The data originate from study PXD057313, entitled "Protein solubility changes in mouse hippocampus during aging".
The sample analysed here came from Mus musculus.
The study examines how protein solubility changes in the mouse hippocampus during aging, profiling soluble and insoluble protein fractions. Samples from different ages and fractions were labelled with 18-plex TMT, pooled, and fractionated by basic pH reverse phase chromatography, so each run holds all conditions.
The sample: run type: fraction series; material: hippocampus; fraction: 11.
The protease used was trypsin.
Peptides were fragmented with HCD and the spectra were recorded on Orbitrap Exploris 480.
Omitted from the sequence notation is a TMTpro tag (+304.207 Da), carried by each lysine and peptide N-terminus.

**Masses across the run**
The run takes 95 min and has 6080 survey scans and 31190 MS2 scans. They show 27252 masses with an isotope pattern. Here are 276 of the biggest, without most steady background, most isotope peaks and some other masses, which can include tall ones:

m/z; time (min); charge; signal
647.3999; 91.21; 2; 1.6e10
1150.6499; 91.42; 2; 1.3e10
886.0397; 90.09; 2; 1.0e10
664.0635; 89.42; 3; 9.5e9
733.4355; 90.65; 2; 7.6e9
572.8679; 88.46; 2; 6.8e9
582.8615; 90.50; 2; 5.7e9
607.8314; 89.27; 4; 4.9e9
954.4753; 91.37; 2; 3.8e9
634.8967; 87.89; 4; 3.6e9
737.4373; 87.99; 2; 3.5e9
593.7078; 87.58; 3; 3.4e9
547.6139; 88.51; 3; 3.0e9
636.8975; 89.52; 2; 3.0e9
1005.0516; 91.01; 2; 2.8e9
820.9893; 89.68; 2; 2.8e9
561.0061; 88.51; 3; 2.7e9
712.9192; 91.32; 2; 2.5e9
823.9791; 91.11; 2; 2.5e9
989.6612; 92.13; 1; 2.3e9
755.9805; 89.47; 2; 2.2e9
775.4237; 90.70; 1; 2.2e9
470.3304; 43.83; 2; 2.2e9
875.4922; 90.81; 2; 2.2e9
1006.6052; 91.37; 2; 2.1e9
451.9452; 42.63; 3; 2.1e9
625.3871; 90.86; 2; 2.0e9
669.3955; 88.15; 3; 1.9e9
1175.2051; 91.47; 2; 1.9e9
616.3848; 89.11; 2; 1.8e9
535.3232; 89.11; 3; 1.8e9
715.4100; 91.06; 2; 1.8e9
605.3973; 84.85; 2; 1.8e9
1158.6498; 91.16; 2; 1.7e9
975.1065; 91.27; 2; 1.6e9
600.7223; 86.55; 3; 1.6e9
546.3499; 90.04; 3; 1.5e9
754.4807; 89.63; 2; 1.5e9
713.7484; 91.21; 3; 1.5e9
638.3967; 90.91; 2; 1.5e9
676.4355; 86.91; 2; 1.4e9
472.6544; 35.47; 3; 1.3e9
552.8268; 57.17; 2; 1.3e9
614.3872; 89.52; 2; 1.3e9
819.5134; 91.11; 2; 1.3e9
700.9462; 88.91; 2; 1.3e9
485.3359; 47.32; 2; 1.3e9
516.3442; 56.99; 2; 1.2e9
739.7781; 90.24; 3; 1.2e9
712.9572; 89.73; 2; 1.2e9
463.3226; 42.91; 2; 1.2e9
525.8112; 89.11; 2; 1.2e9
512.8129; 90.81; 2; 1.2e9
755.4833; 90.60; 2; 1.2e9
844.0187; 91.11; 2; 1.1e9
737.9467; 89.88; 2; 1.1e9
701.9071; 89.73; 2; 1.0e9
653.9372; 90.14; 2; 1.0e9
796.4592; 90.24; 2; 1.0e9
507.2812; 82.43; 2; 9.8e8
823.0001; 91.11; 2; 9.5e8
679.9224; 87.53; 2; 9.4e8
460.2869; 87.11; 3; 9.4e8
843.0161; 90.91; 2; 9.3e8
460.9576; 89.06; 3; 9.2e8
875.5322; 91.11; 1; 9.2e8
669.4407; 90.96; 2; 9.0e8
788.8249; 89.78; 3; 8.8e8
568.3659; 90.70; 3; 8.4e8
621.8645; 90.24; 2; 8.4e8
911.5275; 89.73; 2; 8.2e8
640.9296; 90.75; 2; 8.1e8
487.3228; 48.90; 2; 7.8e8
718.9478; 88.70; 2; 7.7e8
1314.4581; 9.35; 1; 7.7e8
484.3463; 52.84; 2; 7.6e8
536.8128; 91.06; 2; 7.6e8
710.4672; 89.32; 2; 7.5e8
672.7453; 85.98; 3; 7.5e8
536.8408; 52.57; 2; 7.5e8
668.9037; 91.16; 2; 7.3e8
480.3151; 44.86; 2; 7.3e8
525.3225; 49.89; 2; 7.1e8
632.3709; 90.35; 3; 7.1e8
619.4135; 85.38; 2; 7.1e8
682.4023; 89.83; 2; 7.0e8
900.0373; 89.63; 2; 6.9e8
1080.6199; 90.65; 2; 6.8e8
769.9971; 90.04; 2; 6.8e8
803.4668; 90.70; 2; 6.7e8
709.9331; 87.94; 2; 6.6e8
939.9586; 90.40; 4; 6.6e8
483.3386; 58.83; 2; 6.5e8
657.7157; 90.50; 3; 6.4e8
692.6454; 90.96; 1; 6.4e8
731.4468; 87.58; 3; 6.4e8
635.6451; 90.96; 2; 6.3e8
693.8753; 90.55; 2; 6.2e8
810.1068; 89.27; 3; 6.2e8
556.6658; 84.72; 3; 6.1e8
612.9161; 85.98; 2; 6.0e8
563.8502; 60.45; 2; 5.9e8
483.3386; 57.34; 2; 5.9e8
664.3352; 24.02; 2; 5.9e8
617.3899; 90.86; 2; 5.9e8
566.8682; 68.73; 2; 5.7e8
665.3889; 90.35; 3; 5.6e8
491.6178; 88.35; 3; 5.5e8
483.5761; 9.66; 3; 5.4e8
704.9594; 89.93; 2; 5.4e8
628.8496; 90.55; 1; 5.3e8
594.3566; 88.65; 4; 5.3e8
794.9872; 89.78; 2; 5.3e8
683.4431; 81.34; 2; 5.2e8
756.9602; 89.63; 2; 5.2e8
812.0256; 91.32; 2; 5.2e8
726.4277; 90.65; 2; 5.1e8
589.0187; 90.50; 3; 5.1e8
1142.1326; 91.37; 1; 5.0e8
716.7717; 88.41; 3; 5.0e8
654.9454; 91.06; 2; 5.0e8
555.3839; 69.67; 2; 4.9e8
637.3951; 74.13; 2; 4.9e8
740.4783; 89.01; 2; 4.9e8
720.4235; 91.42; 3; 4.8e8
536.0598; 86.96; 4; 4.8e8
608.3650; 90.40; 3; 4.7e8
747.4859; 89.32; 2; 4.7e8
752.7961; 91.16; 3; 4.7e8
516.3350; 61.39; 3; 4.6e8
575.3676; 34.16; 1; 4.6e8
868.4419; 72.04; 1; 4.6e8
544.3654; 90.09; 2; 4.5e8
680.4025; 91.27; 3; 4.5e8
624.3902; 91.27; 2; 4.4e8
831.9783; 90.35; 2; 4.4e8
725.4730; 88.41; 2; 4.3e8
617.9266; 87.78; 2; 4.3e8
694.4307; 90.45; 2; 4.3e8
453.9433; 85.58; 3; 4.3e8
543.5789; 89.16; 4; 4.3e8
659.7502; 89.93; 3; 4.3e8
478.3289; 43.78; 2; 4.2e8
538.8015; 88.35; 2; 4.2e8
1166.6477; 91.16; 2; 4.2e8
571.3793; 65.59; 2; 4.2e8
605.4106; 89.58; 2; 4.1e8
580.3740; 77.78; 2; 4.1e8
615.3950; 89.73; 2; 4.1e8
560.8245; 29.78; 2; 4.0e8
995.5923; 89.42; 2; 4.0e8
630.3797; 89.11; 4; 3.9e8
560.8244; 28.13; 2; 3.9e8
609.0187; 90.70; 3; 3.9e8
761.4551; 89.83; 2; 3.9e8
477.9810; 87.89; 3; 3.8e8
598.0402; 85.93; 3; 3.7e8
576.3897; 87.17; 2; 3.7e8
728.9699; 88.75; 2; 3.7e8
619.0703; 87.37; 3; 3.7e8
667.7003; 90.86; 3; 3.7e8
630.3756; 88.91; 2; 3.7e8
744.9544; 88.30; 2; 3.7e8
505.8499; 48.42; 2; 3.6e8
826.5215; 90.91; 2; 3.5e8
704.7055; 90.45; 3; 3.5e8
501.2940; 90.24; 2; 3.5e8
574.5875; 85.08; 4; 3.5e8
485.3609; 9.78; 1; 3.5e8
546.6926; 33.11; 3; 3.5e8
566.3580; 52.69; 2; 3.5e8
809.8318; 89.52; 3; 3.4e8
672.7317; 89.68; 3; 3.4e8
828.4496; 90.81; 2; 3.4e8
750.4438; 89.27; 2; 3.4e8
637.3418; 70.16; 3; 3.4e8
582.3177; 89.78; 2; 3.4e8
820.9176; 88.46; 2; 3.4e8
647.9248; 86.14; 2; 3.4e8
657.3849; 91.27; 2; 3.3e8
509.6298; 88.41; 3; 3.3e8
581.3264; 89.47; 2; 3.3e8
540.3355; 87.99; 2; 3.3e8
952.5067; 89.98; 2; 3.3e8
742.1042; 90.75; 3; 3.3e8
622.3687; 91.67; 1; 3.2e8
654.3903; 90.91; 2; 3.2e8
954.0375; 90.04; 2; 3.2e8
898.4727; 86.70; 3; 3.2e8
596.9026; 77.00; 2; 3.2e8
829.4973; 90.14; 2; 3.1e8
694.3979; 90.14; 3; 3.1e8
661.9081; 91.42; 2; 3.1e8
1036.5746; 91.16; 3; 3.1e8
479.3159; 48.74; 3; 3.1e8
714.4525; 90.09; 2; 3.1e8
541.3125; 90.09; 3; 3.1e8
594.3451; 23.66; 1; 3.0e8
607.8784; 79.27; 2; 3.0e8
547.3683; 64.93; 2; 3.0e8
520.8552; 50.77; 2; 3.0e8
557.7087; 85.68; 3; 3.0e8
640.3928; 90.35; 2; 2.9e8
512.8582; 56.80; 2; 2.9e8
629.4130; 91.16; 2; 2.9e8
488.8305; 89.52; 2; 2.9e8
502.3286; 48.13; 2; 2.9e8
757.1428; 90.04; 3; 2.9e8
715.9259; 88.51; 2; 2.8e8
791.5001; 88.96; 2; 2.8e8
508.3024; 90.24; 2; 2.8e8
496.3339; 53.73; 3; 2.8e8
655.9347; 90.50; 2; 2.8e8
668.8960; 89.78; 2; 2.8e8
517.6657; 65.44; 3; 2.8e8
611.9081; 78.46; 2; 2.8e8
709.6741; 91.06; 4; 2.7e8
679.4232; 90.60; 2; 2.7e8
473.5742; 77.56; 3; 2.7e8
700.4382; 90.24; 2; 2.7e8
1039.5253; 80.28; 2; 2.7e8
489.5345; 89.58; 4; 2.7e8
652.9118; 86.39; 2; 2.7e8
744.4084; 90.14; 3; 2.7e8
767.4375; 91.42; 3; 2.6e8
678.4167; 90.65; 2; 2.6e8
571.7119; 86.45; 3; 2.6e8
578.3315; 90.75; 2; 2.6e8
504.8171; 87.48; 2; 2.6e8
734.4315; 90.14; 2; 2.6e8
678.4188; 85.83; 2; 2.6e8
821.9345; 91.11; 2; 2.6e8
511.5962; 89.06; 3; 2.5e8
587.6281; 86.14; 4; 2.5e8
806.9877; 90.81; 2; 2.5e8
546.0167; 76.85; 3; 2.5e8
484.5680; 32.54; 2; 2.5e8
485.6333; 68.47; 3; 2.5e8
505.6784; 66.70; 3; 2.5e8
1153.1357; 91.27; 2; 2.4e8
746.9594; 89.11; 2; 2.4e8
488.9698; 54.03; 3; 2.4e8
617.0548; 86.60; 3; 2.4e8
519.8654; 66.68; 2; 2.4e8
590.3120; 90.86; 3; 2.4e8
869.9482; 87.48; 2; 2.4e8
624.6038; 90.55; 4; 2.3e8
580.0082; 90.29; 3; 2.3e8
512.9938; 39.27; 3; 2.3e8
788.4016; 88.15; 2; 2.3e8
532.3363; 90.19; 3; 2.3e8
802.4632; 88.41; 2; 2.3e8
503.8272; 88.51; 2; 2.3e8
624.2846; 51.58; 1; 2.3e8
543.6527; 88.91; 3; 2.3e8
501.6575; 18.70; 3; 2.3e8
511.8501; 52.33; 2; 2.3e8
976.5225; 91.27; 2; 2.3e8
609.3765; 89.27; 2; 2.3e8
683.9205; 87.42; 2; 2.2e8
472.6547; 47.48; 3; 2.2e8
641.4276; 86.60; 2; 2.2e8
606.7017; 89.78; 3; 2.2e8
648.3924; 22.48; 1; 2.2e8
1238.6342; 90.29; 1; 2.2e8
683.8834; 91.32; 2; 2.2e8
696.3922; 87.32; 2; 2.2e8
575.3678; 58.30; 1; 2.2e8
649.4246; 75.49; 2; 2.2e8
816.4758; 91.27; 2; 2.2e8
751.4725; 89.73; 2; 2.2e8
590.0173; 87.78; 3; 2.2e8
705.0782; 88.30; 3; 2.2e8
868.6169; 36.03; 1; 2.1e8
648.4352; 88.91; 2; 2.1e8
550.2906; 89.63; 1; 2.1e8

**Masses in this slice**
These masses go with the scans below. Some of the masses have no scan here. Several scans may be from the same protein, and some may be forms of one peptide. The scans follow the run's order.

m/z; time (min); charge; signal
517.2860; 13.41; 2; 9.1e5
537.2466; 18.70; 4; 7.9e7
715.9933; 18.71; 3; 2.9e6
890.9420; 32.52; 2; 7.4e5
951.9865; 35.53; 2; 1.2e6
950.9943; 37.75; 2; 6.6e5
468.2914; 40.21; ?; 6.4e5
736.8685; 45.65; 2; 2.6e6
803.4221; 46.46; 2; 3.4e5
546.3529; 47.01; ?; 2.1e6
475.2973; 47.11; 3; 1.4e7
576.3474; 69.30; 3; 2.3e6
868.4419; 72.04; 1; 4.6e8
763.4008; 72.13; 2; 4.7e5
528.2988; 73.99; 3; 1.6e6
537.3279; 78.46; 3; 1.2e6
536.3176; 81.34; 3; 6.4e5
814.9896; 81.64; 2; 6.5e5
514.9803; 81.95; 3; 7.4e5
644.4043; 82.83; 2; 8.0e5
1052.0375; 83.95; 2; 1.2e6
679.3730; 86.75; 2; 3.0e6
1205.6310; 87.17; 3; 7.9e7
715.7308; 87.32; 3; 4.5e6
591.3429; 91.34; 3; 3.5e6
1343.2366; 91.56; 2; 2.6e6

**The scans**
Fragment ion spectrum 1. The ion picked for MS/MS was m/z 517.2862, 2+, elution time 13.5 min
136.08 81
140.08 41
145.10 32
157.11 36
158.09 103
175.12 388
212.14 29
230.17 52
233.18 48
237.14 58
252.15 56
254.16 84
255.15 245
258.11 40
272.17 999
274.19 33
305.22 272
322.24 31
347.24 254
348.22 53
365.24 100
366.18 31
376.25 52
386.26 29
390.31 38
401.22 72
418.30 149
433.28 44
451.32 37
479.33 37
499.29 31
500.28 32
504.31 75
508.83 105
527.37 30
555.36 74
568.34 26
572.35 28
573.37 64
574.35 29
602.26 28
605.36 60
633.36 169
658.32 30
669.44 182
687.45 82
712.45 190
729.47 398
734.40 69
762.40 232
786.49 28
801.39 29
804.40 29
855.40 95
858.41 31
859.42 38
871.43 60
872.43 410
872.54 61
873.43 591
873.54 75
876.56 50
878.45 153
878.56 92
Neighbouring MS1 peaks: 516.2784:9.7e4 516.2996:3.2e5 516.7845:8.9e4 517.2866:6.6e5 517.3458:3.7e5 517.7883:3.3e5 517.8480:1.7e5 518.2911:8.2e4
Peaks accounted for: 175.12 y1 +R | 272.17 y2 +P | 401.22 y3 +E | 658.32 y6 +GAE | 376.25 b1 +A | 433.28 b2 +G | 504.31 b3 +A | 633.36 b4 +E | 762.40 b5 +E | 157.11 y1-H2O | 158.09 y1-NH3 | 254.16 y2-H2O | 255.15 y2-NH3 | 605.36 a4 | 734.40 a5 | 258.11 internal GAE | 305.22 tag ion
Rank 1: AGAEEPR [fairly confident, 90%]
From: Serine/threonine-protein kinase LMTK2 (Lmtk2, Q3TYD6)

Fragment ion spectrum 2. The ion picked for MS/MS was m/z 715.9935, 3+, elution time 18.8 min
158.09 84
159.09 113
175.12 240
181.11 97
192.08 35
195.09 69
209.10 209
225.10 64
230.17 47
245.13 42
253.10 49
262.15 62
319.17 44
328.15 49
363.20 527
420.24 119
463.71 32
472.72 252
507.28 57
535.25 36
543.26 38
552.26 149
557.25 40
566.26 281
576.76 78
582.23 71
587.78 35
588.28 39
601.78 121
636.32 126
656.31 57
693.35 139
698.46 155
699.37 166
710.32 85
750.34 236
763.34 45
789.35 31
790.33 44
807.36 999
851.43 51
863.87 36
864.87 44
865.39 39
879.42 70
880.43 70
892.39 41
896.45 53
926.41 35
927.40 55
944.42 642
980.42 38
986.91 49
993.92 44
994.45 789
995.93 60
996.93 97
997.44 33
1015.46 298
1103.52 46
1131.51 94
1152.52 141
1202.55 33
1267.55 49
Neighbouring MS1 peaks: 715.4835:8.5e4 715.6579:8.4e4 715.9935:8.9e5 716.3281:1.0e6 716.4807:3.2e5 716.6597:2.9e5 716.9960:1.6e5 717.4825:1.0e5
Peaks accounted for: 175.12 y1 +R | 262.15 y2 +S | 363.20 y3 +T | 535.25 y5 +GD | 750.34 y8 +GGT | 807.36 y9 +G | 944.42 y10 +H | 472.72 y10 2+ | 1015.46 y11 +A | 1152.52 y12 +H | 576.76 y12 2+ | 1267.55 y13 +D | 863.87 y17 2+ | 420.24 b1 +D | 507.28 b2 +S | 636.32 b3 +E | 693.35 b4 +G | 879.42 b5 +W | 994.45 b6 +D | 1131.51 b7 +H | 566.26 b7 2+ | 1202.55 b8 +A | 601.78 b8 2+ | 892.39 b15 2+ | 158.09 y1-NH3 | 245.13 y2-NH3 | 789.35 y9-H2O | 790.33 y9-NH3 | 926.41 y10-H2O | 927.40 y10-NH3 | 463.71 y10-H2O 2+ | 997.44 y11-H2O | 557.25 b7-H2O 2+ | 851.43 a5 | 1103.52 a7 | 710.32 parent-NH3 3+ | 181.11 internal HA-CO | 195.09 internal HG | 209.10 internal HA | 225.10 internal DH-CO | 253.10 internal DH | 159.09 imm(W) | 880.43 b5 isotope
Rank 1: DSEGWDHAHGGGTGDTSR [confident, 99%]
From: Rabphilin-3A (Rph3a, P47708)

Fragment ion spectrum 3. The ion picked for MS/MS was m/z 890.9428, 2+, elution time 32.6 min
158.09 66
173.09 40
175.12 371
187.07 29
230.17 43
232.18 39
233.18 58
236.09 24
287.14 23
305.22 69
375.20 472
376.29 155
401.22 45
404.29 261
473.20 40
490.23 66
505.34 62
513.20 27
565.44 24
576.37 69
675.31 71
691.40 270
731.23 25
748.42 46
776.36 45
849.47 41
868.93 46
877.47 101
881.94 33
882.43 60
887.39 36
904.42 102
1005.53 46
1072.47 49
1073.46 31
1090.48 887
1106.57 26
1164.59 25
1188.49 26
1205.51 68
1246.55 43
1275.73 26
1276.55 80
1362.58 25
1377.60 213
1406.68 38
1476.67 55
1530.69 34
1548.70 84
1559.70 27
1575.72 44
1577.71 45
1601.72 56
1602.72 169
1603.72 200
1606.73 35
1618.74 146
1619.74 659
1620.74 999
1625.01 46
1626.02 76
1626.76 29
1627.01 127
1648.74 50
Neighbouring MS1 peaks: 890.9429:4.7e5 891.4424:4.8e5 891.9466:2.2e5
Peaks accounted for: 175.12 y1 +R | 375.20 y3 +AE | 490.23 y4 +D | 675.31 y6 +GQ | 776.36 y7 +T | 904.42 y8 +Q | 1090.48 y10 +GE | 1205.51 y11 +D | 1276.55 y12 +A | 1377.60 y13 +T | 404.29 b1 +V | 505.34 b2 +T | 576.37 b3 +A | 691.40 b4 +D | 748.42 b5 +G | 877.47 b6 +E | 1005.53 b7 +Q | 1106.57 b8 +T | 1406.68 b11 +GQD | 158.09 y1-NH3 | 287.14 y2-NH3 | 473.20 y4-NH3 | 887.39 y8-NH3 | 1072.47 y10-H2O | 1073.46 y10-NH3 | 1188.49 y11-NH3 | 376.29 a1 | 849.47 a6 | 881.94 parent-H2O 2+ | 882.43 parent-NH3 2+ | 173.09 internal TA | 187.07 internal AD | 305.22 tag ion
Rank 1: VTADGEQTGQDAER [confident, 99%]
From: Laminin subunit alpha-2 (Lama2, Q60675)

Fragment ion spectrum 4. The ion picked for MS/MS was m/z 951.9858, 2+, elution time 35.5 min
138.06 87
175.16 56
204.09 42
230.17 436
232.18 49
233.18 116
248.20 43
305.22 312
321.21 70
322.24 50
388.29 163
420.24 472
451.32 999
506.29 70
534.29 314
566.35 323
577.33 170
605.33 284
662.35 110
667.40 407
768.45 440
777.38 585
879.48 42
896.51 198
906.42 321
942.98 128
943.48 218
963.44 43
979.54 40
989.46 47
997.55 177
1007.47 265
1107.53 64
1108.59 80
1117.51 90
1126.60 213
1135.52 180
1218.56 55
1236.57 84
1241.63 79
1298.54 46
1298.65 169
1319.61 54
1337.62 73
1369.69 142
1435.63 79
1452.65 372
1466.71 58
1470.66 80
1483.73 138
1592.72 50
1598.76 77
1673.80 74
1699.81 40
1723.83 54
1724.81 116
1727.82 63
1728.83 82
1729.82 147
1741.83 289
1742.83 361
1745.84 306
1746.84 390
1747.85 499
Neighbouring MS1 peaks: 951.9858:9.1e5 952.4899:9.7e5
Peaks accounted for: 451.32 y1 +K | 566.35 y2 +D | 667.40 y3 +T | 768.45 y4 +T | 896.51 y5 +Q | 997.55 y6 +T | 1126.60 y7 +E | 1241.63 y8 +D | 1298.65 y9 +G | 1369.69 y10 +A | 1483.73 y11 +N | 420.24 b1 +D | 534.29 b2 +N | 605.33 b3 +A | 662.35 b4 +G | 777.38 b5 +D | 906.42 b6 +E | 1007.47 b7 +T | 1135.52 b8 +Q | 1236.57 b9 +T | 1337.62 b10 +T | 1452.65 b11 +D | 879.48 y5-NH3 | 979.54 y6-H2O | 1108.59 y7-H2O | 1466.71 y11-NH3 | 989.46 b7-H2O | 1117.51 b8-H2O | 1218.56 b9-H2O | 1319.61 b10-H2O | 1435.63 b11-NH3 | 506.29 a2 | 577.33 a3 | 1107.53 a8 | 942.98 parent-H2O 2+ | 943.48 parent-NH3 2+ | 305.22 tag ion
Rank 1: DNAGDETQTTDK [confident, 99%]
From: Podoplanin (Pdpn, Q62011)

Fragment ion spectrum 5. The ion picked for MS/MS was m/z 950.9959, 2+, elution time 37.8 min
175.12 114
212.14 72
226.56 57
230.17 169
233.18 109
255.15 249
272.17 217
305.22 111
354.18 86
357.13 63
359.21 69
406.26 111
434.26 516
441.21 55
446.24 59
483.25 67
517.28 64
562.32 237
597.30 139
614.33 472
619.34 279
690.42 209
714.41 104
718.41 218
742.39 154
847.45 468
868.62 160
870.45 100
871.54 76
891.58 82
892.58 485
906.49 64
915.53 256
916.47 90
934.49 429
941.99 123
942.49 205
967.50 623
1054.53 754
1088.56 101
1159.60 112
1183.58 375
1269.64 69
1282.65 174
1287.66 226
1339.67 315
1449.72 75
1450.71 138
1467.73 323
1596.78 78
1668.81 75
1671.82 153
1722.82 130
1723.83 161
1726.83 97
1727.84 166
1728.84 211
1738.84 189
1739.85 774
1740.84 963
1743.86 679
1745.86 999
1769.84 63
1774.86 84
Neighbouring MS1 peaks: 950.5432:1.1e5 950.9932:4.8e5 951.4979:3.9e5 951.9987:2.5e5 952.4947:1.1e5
Peaks accounted for: 175.12 y1 +R | 272.17 y2 +P | 359.21 y3 +S | 446.24 y4 +S | 517.28 y5 +A | 614.33 y6 +P | 742.39 y7 +Q | 870.45 y9 +GA | 967.50 y10 +P | 1054.53 y11 +S | 1183.58 y12 +E | 1282.65 y13 +V | 1339.67 y14 +G | 1467.73 y15 +Q | 434.26 b1 +E | 562.32 b2 +Q | 619.34 b3 +G | 718.41 b4 +V | 847.45 b5 +E | 934.49 b6 +S | 1088.56 b8 +PG | 1159.60 b9 +A | 1287.66 b10 +Q | 255.15 y2-NH3 | 597.30 y6-NH3 | 1449.72 y15-H2O | 1450.71 y15-NH3 | 916.47 b6-H2O | 1269.64 b10-H2O | 406.26 a1 | 690.42 a4 | 906.49 a6 | 941.99 parent-H2O 2+ | 942.49 parent-NH3 2+ | 354.18 internal PGAQ | 305.22 tag ion
Rank 1: EQGVESPGAQPASSPR [confident, 99%]
From: Alpha-taxilin (Txlna, Q6PAM1)

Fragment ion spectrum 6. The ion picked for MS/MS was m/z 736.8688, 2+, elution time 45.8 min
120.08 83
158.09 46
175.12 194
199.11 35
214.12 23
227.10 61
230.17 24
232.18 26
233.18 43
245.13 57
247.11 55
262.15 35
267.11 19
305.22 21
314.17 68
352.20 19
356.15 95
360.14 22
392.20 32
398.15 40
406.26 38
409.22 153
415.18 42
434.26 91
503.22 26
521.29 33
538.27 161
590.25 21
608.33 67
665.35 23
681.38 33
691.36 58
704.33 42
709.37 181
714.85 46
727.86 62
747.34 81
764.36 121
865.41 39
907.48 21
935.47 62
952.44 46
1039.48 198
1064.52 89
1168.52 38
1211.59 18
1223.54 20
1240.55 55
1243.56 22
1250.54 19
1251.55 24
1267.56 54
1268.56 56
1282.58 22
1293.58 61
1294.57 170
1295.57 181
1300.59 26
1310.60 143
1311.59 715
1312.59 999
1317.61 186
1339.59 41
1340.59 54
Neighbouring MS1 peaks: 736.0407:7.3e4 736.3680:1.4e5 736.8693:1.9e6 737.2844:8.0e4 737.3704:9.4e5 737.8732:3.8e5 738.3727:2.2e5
Peaks accounted for: 175.12 y1 +R | 262.15 y2 +S | 409.22 y3 +F | 538.27 y4 +E | 764.36 y6 +PE | 865.41 y7 +T | 952.44 y8 +S | 1039.48 y9 +S | 434.26 b1 +E | 521.29 b2 +S | 608.33 b3 +S | 709.37 b4 +T | 935.47 b6 +PE | 1064.52 b7 +E | 1211.59 b8 +F | 158.09 y1-NH3 | 245.13 y2-NH3 | 392.20 y3-NH3 | 747.34 y6-NH3 | 691.36 b4-H2O | 406.26 a1 | 681.38 a4 | 907.48 a6 | 727.86 parent-H2O 2+ | 356.15 internal PEE | 503.22 internal PEEF | 590.25 internal PEEFS | 120.08 imm(F) | 305.22 tag ion
Rank 1: ESSTPEEFSR [confident, 99%]
From: Citron Rho-interacting kinase (Cit, P49025)

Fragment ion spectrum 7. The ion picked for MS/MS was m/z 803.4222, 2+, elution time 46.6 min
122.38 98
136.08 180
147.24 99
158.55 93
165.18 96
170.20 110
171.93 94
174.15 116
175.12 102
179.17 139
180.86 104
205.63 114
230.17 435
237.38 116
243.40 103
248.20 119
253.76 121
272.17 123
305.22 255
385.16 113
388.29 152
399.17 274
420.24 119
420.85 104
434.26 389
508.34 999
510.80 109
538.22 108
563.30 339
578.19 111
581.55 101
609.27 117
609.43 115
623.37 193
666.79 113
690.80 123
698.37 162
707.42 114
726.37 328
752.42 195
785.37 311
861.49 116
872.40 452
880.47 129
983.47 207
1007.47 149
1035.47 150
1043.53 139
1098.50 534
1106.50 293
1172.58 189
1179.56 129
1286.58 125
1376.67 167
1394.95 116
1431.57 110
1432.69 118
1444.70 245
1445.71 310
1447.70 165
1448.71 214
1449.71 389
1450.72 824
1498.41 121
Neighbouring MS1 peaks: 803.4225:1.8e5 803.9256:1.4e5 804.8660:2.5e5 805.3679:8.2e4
Peaks accounted for: 508.34 y2 +GK | 623.37 y3 +D | 752.42 y4 +E | 880.47 y5 +Q | 1043.53 y6 +Y | 1172.58 y7 +E | 434.26 b1 +E | 563.30 b2 +E | 726.37 b3 +Y | 983.47 b5 +QE | 1098.50 b6 +D | 698.37 a3 | 136.08 imm(Y) | 305.22 tag ion
Rank 1: EEYQEDGK [confident, 99%]
From: Anoctamin-10 (Ano10, Q8BH79)

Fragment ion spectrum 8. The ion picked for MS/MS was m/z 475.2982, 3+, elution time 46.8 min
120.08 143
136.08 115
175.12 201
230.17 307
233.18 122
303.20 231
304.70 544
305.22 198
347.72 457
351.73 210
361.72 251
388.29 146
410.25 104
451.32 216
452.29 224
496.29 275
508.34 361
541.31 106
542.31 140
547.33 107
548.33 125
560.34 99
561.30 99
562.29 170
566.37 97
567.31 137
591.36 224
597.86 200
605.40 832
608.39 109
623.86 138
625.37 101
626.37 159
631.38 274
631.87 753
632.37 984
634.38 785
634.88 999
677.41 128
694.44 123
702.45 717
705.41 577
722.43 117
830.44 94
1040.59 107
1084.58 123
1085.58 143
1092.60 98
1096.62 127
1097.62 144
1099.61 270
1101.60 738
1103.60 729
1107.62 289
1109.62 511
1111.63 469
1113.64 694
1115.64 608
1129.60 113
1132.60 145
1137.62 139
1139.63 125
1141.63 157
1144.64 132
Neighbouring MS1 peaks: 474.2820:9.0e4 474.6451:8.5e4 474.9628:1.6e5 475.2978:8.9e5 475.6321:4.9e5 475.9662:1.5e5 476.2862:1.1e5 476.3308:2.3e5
Peaks accounted for: 451.32 y1 +K | 508.34 y2 +G | 605.40 y3 +P | 303.20 y3 2+ | 702.45 y4 +P | 351.73 y4 2+ | 452.29 b1 +F | 608.39 b2 +R | 304.70 b2 2+ | 722.43 b3 +N | 361.72 b3 2+ | 410.25 b4 2+ +P | 591.36 b2-NH3 | 705.41 b3-NH3 | 694.44 a3 | 120.08 imm(F) | 305.22 tag ion
Rank 1: FRNPPGK [confident, 99%]
From: Cell cycle control protein 50A (Tmem30a, Q8VEK0)

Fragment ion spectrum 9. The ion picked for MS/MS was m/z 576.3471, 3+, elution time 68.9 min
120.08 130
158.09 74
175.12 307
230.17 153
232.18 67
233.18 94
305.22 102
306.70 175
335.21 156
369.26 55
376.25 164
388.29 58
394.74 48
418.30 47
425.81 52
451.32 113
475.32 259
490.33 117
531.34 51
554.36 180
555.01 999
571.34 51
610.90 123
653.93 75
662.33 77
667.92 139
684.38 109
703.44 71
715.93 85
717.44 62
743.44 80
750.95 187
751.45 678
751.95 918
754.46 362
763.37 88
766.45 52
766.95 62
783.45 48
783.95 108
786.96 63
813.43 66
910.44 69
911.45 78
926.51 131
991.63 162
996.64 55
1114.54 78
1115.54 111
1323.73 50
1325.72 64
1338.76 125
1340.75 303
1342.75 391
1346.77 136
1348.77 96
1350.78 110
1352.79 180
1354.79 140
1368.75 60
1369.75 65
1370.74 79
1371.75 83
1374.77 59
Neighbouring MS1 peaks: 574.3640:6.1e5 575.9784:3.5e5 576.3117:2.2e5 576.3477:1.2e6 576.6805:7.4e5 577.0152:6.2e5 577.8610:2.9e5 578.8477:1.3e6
Peaks accounted for: 175.12 y1 +R | 369.26 b1 2+ +K | 425.81 b2 2+ +L | 490.33 b3 2+ +E | 554.36 b4 2+ +Q | 610.90 b5 2+ +L | 667.92 b6 2+ +N | 703.44 b7 2+ +A | 158.09 y1-NH3 | 684.38 y6-CH4SO | 813.43 y7-CH4SO | 926.51 y8-CH4SO | 555.01 parent-CH4SO 3+ | 305.22 tag ion
Rank 1: KLEQLNAM(ox)R [fairly confident, 90%]
From: Protein unc-13 homolog A (Unc13a, Q4KUS2)

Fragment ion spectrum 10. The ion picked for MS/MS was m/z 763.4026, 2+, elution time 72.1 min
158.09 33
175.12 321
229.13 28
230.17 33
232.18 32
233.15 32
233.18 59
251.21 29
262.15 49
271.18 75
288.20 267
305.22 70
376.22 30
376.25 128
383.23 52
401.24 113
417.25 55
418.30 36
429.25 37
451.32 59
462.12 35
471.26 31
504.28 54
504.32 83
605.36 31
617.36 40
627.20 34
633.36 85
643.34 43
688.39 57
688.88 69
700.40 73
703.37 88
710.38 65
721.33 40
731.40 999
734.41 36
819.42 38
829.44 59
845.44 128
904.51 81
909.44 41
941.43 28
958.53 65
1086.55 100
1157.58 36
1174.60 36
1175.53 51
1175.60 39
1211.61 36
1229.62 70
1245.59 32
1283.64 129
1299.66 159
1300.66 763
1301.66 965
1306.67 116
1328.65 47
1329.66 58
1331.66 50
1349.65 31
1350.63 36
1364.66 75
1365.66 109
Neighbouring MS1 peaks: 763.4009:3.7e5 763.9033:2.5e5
Peaks accounted for: 175.12 y1 +R | 288.20 y2 +L | 417.25 y3 +E | 504.28 y4 +S | 617.36 y5 +I | 376.25 b1 +A | 504.32 b2 +Q | 633.36 b3 +E | 909.44 b5 +EM(ox) | 158.09 y1-NH3 | 271.18 y2-NH3 | 700.40 y6-CH4SO | 829.44 y7-CH4SO | 1086.55 y9-CH4SO | 845.44 b5-CH4SO | 958.53 b6-CH4SO | 1174.60 b8-CH4SO | 605.36 a3 | 731.40 parent-CH4SO 2+ | 305.22 tag ion | 1175.60 b8-CH4SO isotope
Rank 1: AQEEM(ox)ISELR [confident, 99%]
From: Citron Rho-interacting kinase (Cit, P49025)

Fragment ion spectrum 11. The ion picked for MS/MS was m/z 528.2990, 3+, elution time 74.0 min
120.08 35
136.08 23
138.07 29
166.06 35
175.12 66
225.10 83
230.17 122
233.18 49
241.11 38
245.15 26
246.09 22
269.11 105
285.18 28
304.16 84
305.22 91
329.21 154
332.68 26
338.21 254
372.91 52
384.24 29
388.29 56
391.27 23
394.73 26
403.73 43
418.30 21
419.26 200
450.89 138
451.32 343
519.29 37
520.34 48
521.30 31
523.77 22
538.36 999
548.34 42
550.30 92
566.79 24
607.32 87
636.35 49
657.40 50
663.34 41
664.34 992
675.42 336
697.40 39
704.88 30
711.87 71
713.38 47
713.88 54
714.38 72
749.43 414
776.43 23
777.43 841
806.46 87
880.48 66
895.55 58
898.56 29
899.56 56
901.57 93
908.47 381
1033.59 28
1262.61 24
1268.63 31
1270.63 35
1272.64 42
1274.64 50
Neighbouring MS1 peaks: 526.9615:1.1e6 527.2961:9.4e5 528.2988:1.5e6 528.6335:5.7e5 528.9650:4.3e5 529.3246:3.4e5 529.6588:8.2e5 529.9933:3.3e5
Peaks accounted for: 451.32 y1 +K | 538.36 y2 +S | 675.42 y3 +H | 338.21 y3 2+ | 806.46 y4 +M | 403.73 y4 2+ | 1033.59 y7 +GGL | 419.26 b1 +N | 550.30 b2 +M | 607.32 b3 +G | 664.34 b4 +G | 777.43 b5 +L | 908.47 b6 +M | 566.79 b8 2+ +HS | 520.34 y2-H2O | 657.40 y3-H2O | 329.21 y3-H2O 2+ | 394.73 y4-H2O 2+ | 391.27 a1 | 636.35 a4 | 749.43 a5 | 880.48 a6 | 225.10 internal HS | 241.11 internal MH-CO | 246.09 internal MGG | 269.11 internal MH | 305.22 tag ion
Rank 1: NMGGLMHSK [confident, 99%]
From: OTU domain-containing protein 7B (Otud7b, B2RUR8)

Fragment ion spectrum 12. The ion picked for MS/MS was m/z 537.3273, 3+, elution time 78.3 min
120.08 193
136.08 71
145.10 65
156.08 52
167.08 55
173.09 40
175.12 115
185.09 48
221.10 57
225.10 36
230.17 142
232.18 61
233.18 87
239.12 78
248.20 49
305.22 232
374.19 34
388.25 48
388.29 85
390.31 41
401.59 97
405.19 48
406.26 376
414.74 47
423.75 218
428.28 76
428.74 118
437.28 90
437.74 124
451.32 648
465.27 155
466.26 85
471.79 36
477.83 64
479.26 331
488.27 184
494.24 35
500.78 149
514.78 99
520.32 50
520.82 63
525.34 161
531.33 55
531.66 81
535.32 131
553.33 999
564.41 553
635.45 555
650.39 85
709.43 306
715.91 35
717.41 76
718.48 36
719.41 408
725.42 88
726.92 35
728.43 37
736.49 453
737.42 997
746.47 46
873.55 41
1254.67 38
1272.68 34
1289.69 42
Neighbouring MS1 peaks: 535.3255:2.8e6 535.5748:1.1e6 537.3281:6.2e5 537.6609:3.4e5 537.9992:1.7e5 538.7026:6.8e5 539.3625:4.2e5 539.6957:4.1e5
Peaks accounted for: 451.32 y1 +K | 564.41 y2 +L | 635.45 y3 +A | 736.49 y4 +T | 873.55 y5 +H | 437.28 y5 2+ | 406.26 b1 +T | 553.33 b2 +F | 650.39 b3 +P | 737.42 b4 +S | 437.74 b5 2+ +H | 488.27 b6 2+ +T | 718.48 y4-H2O | 428.28 y5-H2O 2+ | 471.79 y6-H2O 2+ | 520.32 y7-H2O 2+ | 535.32 b2-H2O | 719.41 b4-H2O | 428.74 b5-H2O 2+ | 479.26 b6-H2O 2+ | 514.78 b7-H2O 2+ | 525.34 a2 | 709.43 a4 | 531.33 parent-H2O 3+ | 145.10 internal TA-CO | 167.08 internal PS-H2O | 173.09 internal TA | 185.09 internal PS | 221.10 internal HT-H2O | 225.10 internal SH | 239.12 internal HT | 494.24 internal PSHTA | 120.08 imm(F) | 305.22 tag ion | 520.82 y7-H2O 2+ isotope | 531.66 parent-H2O 3+ isotope
Rank 1: TFPSHTALK [confident, 99%]
From: Zinc finger and BTB domain containing 16 (Zbtb16, Q3UQ17)

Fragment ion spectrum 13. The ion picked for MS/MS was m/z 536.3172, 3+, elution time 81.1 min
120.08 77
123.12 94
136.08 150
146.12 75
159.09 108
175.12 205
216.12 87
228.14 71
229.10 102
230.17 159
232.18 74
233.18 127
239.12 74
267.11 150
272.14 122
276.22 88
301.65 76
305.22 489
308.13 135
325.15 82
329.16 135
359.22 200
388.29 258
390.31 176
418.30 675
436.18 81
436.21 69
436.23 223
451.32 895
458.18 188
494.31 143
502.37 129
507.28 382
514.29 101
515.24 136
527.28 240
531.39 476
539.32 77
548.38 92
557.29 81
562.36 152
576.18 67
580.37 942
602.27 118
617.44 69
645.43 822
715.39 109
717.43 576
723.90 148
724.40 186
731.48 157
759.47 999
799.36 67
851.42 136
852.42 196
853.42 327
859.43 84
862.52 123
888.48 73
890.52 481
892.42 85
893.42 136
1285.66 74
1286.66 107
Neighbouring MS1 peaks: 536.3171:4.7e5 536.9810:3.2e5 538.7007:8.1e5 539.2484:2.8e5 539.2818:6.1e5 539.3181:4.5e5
Peaks accounted for: 451.32 y1 +K | 580.37 y2 +E | 717.43 y3 +H | 359.22 y3 2+ | 418.30 b1 +L | 531.39 b2 +L | 645.43 b3 +N | 759.47 b4 +N | 890.52 b5 +M | 514.29 b6 2+ +H | 562.36 y2-H2O | 390.31 a1 | 617.44 a3 | 731.48 a4 | 862.52 a5 | 228.14 internal LN | 229.10 internal NN | 239.12 internal HE-CO | 267.11 internal HE | 305.22 tag ion
Rank 1: LLNNMHEK [confident, 99%]
From: Histone-lysine N-methyltransferase, H3 lysine-36 specific (Nsd1, O88491)

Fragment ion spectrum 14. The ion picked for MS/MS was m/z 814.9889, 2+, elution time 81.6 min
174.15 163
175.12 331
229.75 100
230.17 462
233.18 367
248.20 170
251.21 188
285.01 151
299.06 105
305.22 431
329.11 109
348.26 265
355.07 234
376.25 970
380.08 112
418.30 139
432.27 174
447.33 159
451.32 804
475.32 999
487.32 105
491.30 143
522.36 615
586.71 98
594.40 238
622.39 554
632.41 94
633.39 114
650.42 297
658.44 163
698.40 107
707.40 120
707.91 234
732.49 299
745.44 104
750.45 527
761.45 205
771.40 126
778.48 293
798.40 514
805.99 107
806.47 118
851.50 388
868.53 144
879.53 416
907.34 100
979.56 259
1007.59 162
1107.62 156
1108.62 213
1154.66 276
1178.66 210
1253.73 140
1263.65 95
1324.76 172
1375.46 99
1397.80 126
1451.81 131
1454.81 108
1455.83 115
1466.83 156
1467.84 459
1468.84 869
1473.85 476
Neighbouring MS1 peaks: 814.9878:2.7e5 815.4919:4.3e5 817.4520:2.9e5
Peaks accounted for: 451.32 y1 +K | 522.36 y2 +A | 650.42 y3 +Q | 778.48 y4 +Q | 879.53 y5 +T | 1007.59 y6 +Q | 1154.66 y7 +F | 1253.73 y8 +V | 376.25 b1 +A | 475.32 b2 +V | 622.39 b3 +F | 750.45 b4 +Q | 851.50 b5 +T | 979.56 b6 +Q | 1107.62 b7 +Q | 1178.66 b8 +A | 632.41 y3-H2O | 633.39 y3-NH3 | 761.45 y4-NH3 | 348.26 a1 | 447.33 a2 | 594.40 a3 | 805.99 parent-H2O 2+ | 806.47 parent-NH3 2+ | 305.22 tag ion
Rank 1: AVFQTQQAK [confident, 99%]
From: Mitochondrial import receptor subunit TOM40B (Tomm40l, Q9CZR3)

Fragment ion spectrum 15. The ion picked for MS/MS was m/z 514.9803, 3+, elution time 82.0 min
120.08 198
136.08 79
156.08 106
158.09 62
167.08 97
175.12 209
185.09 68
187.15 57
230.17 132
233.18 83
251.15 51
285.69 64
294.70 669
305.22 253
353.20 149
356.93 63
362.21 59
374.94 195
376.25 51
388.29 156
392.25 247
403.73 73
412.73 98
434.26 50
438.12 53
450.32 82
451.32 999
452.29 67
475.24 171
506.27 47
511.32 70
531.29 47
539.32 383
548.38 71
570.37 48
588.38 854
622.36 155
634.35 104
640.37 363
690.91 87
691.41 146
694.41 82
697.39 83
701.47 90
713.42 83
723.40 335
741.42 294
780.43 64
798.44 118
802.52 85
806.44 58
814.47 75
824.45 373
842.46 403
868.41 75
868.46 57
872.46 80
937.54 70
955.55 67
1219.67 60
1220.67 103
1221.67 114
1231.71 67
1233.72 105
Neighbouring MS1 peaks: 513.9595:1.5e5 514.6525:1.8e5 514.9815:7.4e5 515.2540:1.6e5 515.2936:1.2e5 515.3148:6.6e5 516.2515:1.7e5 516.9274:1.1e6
Peaks accounted for: 451.32 y1 +K | 588.38 y2 +H | 294.70 y2 2+ | 701.47 y3 +I | 802.52 y4 +T | 452.29 y5 2+ +T | 392.25 b1 +S | 539.32 b2 +F | 640.37 b3 +T | 741.42 b4 +T | 842.46 b5 +T | 955.55 b6 +I | 570.37 y2-H2O | 622.36 b3-H2O | 723.40 b4-H2O | 824.45 b5-H2O | 937.54 b6-H2O | 511.32 a2 | 713.42 a4 | 814.47 a5 | 251.15 internal IH | 120.08 imm(F) | 305.22 tag ion
Rank 1: SFTTTIHK [confident, 99%]
From: Mitotic spindle assembly checkpoint protein MAD2A (Mad2l1, Q9Z1B5)

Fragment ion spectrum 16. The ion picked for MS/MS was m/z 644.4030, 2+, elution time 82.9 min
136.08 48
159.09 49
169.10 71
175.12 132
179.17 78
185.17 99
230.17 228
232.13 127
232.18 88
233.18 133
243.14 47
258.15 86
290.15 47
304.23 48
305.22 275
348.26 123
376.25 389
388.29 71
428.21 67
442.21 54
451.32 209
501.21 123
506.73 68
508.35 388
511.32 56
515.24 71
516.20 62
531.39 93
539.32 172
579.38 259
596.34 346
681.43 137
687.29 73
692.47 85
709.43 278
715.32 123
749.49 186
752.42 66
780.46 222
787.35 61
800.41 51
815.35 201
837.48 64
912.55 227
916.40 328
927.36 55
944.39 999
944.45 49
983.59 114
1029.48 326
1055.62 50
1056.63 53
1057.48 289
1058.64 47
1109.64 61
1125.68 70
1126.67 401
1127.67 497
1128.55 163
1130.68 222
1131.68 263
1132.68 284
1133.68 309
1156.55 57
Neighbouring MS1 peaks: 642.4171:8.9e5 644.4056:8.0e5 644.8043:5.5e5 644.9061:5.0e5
Peaks accounted for: 451.32 y1 +K | 508.35 y2 +G | 579.38 y3 +A | 692.47 y4 +L | 749.49 y5 +G | 912.55 y6 +Y | 376.25 b1 +A | 539.32 b2 +Y | 596.34 b3 +G | 709.43 b4 +L | 780.46 b5 +A | 837.48 b6 +G | 348.26 a1 | 511.32 a2 | 681.43 a4 | 136.08 imm(Y) | 305.22 tag ion
Rank 1: AYGLAGK [confident, 99%]
From: Sodium-coupled neutral amino acid symporter 2 (Slc38a2, Q8CFE6)

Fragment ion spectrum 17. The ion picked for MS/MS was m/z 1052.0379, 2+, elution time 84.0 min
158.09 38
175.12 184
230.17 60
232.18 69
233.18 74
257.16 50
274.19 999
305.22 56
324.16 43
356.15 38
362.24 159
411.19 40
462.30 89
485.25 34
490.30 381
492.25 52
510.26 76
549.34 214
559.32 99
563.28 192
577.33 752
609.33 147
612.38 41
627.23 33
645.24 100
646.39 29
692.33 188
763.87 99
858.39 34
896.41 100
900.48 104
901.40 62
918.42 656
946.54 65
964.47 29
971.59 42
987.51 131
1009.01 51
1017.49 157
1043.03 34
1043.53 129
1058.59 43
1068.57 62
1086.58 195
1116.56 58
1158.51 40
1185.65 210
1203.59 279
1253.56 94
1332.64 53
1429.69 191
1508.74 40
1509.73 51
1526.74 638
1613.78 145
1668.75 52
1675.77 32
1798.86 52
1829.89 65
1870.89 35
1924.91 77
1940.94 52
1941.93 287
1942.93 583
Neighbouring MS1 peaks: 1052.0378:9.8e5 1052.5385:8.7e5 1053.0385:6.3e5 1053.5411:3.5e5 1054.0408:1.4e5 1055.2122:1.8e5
Peaks accounted for: 175.12 y1 +R | 274.19 y2 +V | 563.28 y5 +SSD | 692.33 y6 +E | 918.42 y8 +PE | 1017.49 y9 +V | 1116.56 y10 +V | 1203.59 y11 +S | 1332.64 y12 +E | 1429.69 y13 +P | 1526.74 y14 +P | 763.87 y14 2+ | 1613.78 y15 +S | 362.24 b1 +G | 490.30 b2 +Q | 577.33 b3 +S | 900.48 b6 +PPE | 987.51 b7 +S | 1086.58 b8 +V | 1185.65 b9 +V | 1829.89 b15 | 158.09 y1-NH3 | 257.16 y2-NH3 | 901.40 y8-NH3 | 1508.74 y14-H2O | 559.32 b3-H2O | 1068.57 b8-H2O | 462.30 a2 | 549.34 a3 | 1058.59 a8 | 1043.03 parent-H2O 2+ | 1043.53 parent-NH3 2+ | 324.16 internal PPE | 356.15 internal PEE | 411.19 internal SPPE | 510.26 internal PPESV | 609.33 internal PPESVV | 645.24 internal PEESSD | 305.22 tag ion | 1509.73 y14-H2O isotope
Rank 1: GQSPPESVVPEESSDVR [confident, 99%]
From: Serine/threonine-protein kinase LMTK2 (Lmtk2, Q3TYD6)

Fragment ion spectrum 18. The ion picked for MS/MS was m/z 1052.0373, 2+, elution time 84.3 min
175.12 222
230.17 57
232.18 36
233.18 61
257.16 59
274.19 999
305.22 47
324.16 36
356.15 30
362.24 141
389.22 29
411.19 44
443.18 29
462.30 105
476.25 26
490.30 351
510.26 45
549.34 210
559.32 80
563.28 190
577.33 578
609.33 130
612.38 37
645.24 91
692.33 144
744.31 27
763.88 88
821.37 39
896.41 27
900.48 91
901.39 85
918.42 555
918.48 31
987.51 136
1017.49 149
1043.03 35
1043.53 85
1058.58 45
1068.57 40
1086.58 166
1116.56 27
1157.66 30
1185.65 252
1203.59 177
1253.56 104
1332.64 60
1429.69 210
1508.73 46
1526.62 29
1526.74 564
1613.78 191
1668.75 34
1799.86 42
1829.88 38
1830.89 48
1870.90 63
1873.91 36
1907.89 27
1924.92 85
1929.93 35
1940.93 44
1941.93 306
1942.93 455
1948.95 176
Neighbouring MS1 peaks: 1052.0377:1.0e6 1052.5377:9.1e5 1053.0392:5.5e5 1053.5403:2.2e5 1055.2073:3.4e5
The same precursor as scan 17 and at about the same time. The peaks in common include scan 17's y9, y10, y11, y12, y13, y14, y14 2+ and y15.
Peaks accounted for: 175.12 y1 +R | 274.19 y2 +V | 389.22 y3 +D | 476.25 y4 +S | 563.28 y5 +S | 692.33 y6 +E | 821.37 y7 +E | 918.42 y8 +P | 1017.49 y9 +V | 1116.56 y10 +V | 1203.59 y11 +S | 1332.64 y12 +E | 1429.69 y13 +P | 1526.74 y14 +P | 763.88 y14 2+ | 1613.78 y15 +S | 362.24 b1 +G | 490.30 b2 +Q | 577.33 b3 +S | 900.48 b6 +PPE | 987.51 b7 +S | 1086.58 b8 +V | 1185.65 b9 +V | 1829.88 b15 | 257.16 y2-NH3 | 901.39 y8-NH3 | 1508.73 y14-H2O | 559.32 b3-H2O | 1068.57 b8-H2O | 462.30 a2 | 549.34 a3 | 1058.58 a8 | 1157.66 a9 | 1043.03 parent-H2O 2+ | 1043.53 parent-NH3 2+ | 324.16 internal PPE | 356.15 internal PEE | 411.19 internal SPPE | 443.18 internal PEES | 510.26 internal PPESV | 609.33 internal PPESVV | 645.24 internal PEESSD | 305.22 tag ion | 1830.89 b15 isotope
Rank 1: GQSPPESVVPEESSDVR [confident, 99%]
From: Serine/threonine-protein kinase LMTK2 (Lmtk2, Q3TYD6)

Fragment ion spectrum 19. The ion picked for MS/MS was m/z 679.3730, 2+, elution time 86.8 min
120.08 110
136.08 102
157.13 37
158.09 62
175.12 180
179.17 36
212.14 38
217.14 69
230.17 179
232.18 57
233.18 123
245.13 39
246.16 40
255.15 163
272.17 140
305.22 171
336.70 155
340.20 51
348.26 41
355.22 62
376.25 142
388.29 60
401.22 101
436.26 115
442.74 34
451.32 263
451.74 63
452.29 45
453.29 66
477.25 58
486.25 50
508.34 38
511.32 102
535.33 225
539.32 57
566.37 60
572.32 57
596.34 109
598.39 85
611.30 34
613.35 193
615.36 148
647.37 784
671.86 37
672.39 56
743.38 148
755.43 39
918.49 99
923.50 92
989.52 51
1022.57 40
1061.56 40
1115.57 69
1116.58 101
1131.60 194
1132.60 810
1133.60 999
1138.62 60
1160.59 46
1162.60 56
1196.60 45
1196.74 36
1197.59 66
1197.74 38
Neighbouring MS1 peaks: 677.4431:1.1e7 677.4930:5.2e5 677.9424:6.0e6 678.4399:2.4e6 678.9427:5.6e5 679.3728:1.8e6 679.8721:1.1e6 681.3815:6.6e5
Peaks accounted for: 175.12 y1 +R | 272.17 y2 +P | 615.36 y5 +PFV | 376.25 b1 +A | 539.32 b2 +Y | 596.34 b3 +G | 743.38 b4 +M(ox) | 158.09 y1-NH3 | 255.15 y2-NH3 | 755.43 y7-CH4SO | 918.49 y8-CH4SO | 923.50 b6-CH4SO | 1022.57 b7-CH4SO | 348.26 a1 | 511.32 a2 | 647.37 parent-CH4SO 2+ | 120.08 imm(F) | 136.08 imm(Y) | 305.22 tag ion
Rank 1: AYGM(ox)PFVPR [leaning, 80%] or something unlisted [doubtful, 20%]
From: Apical junction component 1 homolog (Ajm1, A2AJA9), if the peptide is right

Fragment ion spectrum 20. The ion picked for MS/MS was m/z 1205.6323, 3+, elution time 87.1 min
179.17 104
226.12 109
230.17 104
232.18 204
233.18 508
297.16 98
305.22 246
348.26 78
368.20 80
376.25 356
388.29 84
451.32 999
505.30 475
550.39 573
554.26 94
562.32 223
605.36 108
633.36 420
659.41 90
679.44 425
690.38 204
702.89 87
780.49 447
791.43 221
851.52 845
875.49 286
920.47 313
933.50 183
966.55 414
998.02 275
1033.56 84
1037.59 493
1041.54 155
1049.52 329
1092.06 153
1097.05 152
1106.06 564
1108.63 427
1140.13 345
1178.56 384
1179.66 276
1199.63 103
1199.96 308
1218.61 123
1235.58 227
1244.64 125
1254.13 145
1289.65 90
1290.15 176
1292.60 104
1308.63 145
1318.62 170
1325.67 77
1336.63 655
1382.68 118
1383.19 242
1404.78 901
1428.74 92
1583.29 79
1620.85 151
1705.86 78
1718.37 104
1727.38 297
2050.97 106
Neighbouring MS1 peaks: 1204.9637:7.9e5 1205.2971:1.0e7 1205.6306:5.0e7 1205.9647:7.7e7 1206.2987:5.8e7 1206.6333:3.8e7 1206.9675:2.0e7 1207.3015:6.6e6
Peaks accounted for: 451.32 y1 +K | 550.39 y2 +V | 679.44 y3 +E | 780.49 y4 +T | 851.52 y5 +A | 966.55 y6 +D | 1037.59 y7 +A | 1108.63 y8 +A | 1179.66 y9 +A | 1404.78 y11 +PQ | 702.89 y11 2+ | 1620.85 y13 +SE | 1140.13 y16 2+ +PKE | 376.25 b1 +A | 505.30 b2 +E | 562.32 b3 +G | 633.36 b4 +A | 690.38 b5 +G | 791.43 b6 +T | 920.47 b7 +E | 1049.52 b8 +E | 1178.56 b9 +E | 1235.58 b10 +G | 1336.63 b11 +T | 933.50 b13 2+ +PK | 998.02 b14 2+ +E | 1041.54 b15 2+ +S | 1106.06 b16 2+ +E | 1218.61 b18 2+ +PQ | 1254.13 b19 2+ +A | 1289.65 b20 2+ +A | 1382.68 b22 2+ +AD | 1318.62 b11-H2O | 1097.05 b16-H2O 2+ | 348.26 a1 | 605.36 a4 | 1308.63 a11 | 1199.63 parent-H2O 3+ | 1199.96 parent-NH3 3+ | 226.12 internal PQ | 297.16 internal PQA | 368.20 internal PQAA | 554.26 internal PQAAAD | 659.41 internal PKE | 875.49 internal PKESE | 305.22 tag ion | 1290.15 b20 2+ isotope | 1383.19 b22 2+ isotope
Rank 1: AEGAGTEEEGTPKESEPQAAADATEVK [confident, 99%]
From: Brain acid soluble protein 1 (Basp1, Q91XV3)

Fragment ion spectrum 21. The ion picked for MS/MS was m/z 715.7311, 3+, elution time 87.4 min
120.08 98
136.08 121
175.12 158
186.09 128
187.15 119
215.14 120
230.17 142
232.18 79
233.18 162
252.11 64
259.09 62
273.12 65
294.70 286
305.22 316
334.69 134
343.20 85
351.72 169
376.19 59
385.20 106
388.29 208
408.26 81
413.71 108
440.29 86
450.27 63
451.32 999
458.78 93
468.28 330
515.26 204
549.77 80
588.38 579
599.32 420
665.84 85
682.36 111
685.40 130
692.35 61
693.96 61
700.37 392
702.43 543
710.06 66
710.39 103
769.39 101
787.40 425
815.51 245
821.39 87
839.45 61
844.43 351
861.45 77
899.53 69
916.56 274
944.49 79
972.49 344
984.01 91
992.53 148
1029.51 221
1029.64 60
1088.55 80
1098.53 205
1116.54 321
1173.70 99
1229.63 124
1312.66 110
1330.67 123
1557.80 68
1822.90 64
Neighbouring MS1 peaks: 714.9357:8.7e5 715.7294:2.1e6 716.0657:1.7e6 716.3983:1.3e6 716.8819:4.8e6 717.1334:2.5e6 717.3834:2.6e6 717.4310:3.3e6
Peaks accounted for: 451.32 y1 +K | 588.38 y2 +H | 294.70 y2 2+ | 702.43 y3 +N | 351.72 y3 2+ | 815.51 y4 +L | 408.26 y4 2+ | 916.56 y5 +T | 458.78 y5 2+ | 1029.64 y6 +L | 1173.70 y8 +GS | 839.45 y13 2+ | 468.28 b1 +Y | 599.32 b2 +M | 700.37 b3 +T | 787.40 b4 +S | 844.43 b5 +G | 972.49 b6 +Q | 1029.51 b7 +G | 1116.54 b8 +S | 1229.63 b9 +L | 1330.67 b10 +T | 1557.80 b12 +LN | 685.40 y3-NH3 | 343.20 y3-NH3 2+ | 899.53 y5-NH3 | 450.27 y5-NH3 2+ | 682.36 b3-H2O | 769.39 b4-H2O | 1098.53 b8-H2O | 1312.66 b10-H2O | 440.29 a1 | 944.49 a6 | 1088.55 a8 | 710.06 parent-NH3 3+ | 186.09 internal GQ | 187.15 internal LT-CO | 215.14 internal LT | 252.11 internal NH | 273.12 internal SGQ | 136.08 imm(Y) | 305.22 tag ion | 710.39 parent-NH3 3+ isotope
Rank 1: YMTSGQGSLTLNHK [confident, 99%]
From: Rho GTPase-activating protein 32 (Arhgap32, Q811P8)

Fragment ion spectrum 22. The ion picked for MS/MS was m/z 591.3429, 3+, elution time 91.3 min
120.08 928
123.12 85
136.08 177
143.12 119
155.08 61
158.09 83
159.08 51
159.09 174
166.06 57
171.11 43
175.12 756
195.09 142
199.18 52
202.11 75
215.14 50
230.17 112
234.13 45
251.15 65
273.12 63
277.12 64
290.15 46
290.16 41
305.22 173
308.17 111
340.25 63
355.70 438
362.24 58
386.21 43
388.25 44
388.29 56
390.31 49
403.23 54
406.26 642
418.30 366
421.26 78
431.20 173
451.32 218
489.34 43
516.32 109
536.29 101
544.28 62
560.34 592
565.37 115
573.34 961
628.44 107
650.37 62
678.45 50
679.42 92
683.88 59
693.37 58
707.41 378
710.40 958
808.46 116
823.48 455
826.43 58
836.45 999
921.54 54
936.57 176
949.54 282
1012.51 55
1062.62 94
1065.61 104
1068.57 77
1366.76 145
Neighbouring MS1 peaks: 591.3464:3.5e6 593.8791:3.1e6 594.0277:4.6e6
Peaks accounted for: 175.12 y1 +R | 290.15 y2 +D | 403.23 y3 +L | 516.32 y4 +L | 573.34 y5 +G | 710.40 y6 +H | 355.70 y6 2+ | 823.48 y7 +I | 936.57 y8 +I | 1065.61 y9 +E | 1366.76 y12 +PGF | 683.88 y12 2+ | 406.26 b1 +T | 560.34 b3 +PG | 707.41 b4 +F | 836.45 b5 +E | 949.54 b6 +I | 1062.62 b7 +I | 158.09 y1-NH3 | 273.12 y2-NH3 | 386.21 y3-NH3 | 693.37 y6-NH3 | 679.42 a4 | 808.46 a5 | 921.54 a6 | 143.12 internal GL-CO | 155.08 internal PG | 171.11 internal GL | 195.09 internal HG | 251.15 internal IH | 277.12 internal FE | 308.17 internal IHG | 421.26 internal IIHG | 431.20 internal PGFE | 544.28 internal PGFEI | 120.08 imm(F) | 305.22 tag ion
Rank 1: TPGFEIIHGLLDR [confident, 99%]
From: Phenylalanine--tRNA ligase beta subunit (Farsb, Q9WUA2)

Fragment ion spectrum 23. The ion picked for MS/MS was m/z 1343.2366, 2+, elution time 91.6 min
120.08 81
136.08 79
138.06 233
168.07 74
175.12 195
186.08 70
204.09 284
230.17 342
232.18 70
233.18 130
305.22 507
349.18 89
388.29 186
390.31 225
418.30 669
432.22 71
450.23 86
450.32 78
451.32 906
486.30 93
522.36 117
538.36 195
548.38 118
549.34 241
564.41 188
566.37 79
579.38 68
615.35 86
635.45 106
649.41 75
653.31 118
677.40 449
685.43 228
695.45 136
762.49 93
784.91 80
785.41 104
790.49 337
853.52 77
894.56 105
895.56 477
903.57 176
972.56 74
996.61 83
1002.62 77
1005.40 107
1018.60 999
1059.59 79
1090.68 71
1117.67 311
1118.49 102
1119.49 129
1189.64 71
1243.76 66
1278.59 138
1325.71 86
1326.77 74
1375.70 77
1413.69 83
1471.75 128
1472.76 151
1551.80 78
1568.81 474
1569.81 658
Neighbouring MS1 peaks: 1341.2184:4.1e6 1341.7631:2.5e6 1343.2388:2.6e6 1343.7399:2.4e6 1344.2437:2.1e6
Peaks accounted for: 451.32 y1 +K | 564.41 y2 +I | 695.45 y3 +M | 972.56 y6 +GGY | 1059.59 y7 +S | 1471.75 y11 | 1568.81 y12 +P | 784.91 y12 2+ | 418.30 b1 +I | 549.34 b2 +M | 677.40 b3 +Q | 790.49 b4 +L | 903.57 b5 +L | 1018.60 b6 +D | 1117.67 b7 +V | 390.31 a1 | 649.41 a3 | 762.49 a4 | 136.08 imm(Y) | 305.22 tag ion | 785.41 y12 2+ isotope | 1472.76 y11 isotope | 1569.81 y12 isotope
Rank 1: IMQLLDVPPGEESGGYMIK [confident, 99%]
From: Phenylalanine--tRNA ligase beta subunit (Farsb, Q9WUA2)

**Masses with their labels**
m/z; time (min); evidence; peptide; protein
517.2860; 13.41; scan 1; AGAEEPR; Lmtk2
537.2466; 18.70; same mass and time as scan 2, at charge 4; DSEGWDHAHGGGTGDTSR; Rph3a
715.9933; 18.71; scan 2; DSEGWDHAHGGGTGDTSR; Rph3a
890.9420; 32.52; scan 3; VTADGEQTGQDAER; Lama2
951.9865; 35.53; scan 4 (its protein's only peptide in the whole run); DNAGDETQTTDK; Pdpn (rests on one peptide)
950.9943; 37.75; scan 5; EQGVESPGAQPASSPR; Txlna
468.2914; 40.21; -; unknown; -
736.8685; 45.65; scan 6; ESSTPEEFSR; Cit
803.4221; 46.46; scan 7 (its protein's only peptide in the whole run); EEYQEDGK; Ano10 (rests on one peptide)
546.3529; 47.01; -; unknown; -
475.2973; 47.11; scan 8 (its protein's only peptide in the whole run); FRNPPGK; Tmem30a (rests on one peptide)
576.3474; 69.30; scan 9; KLEQLNAM(ox)R; Unc13a
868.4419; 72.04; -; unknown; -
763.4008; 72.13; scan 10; AQEEM(ox)ISELR; Cit
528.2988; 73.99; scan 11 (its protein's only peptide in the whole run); NMGGLMHSK; Otud7b (rests on one peptide)
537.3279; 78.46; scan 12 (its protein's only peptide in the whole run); TFPSHTALK; Zbtb16 (rests on one peptide)
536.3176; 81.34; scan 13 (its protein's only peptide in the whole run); LLNNMHEK; Nsd1 (rests on one peptide)
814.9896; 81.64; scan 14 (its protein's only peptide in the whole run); AVFQTQQAK; Tomm40l (rests on one peptide)
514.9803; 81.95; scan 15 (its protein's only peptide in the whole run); SFTTTIHK; Mad2l1 (rests on one peptide)
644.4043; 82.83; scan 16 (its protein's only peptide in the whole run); AYGLAGK; Slc38a2 (rests on one peptide)
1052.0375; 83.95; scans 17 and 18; GQSPPESVVPEESSDVR; Lmtk2
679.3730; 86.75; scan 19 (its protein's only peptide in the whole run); AYGM(ox)PFVPR (uncertain); Ajm1, if the peptide is right (rests on one peptide)
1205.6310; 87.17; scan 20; AEGAGTEEEGTPKESEPQAAADATEVK; Basp1
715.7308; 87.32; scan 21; YMTSGQGSLTLNHK; Arhgap32
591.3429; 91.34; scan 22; TPGFEIIHGLLDR; Farsb
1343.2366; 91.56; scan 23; IMQLLDVPPGEESGGYMIK; Farsb

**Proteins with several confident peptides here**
- Scans 1, 17 and 18: 2 peptides of Serine/threonine-protein kinase LMTK2 (Lmtk2, Q3TYD6). These scans cover residues 580-586 and 1102-1118 of its 1471 residues.
- Scans 6 and 10: 2 peptides of Citron Rho-interacting kinase (Cit, P49025). These scans cover residues 845-854 and 1368-1377 of its 2055 residues.
- Scans 22 and 23: 2 peptides of Phenylalanine--tRNA ligase beta subunit (Farsb, Q9WUA2). These scans cover residues 505-536 of its 589 residues.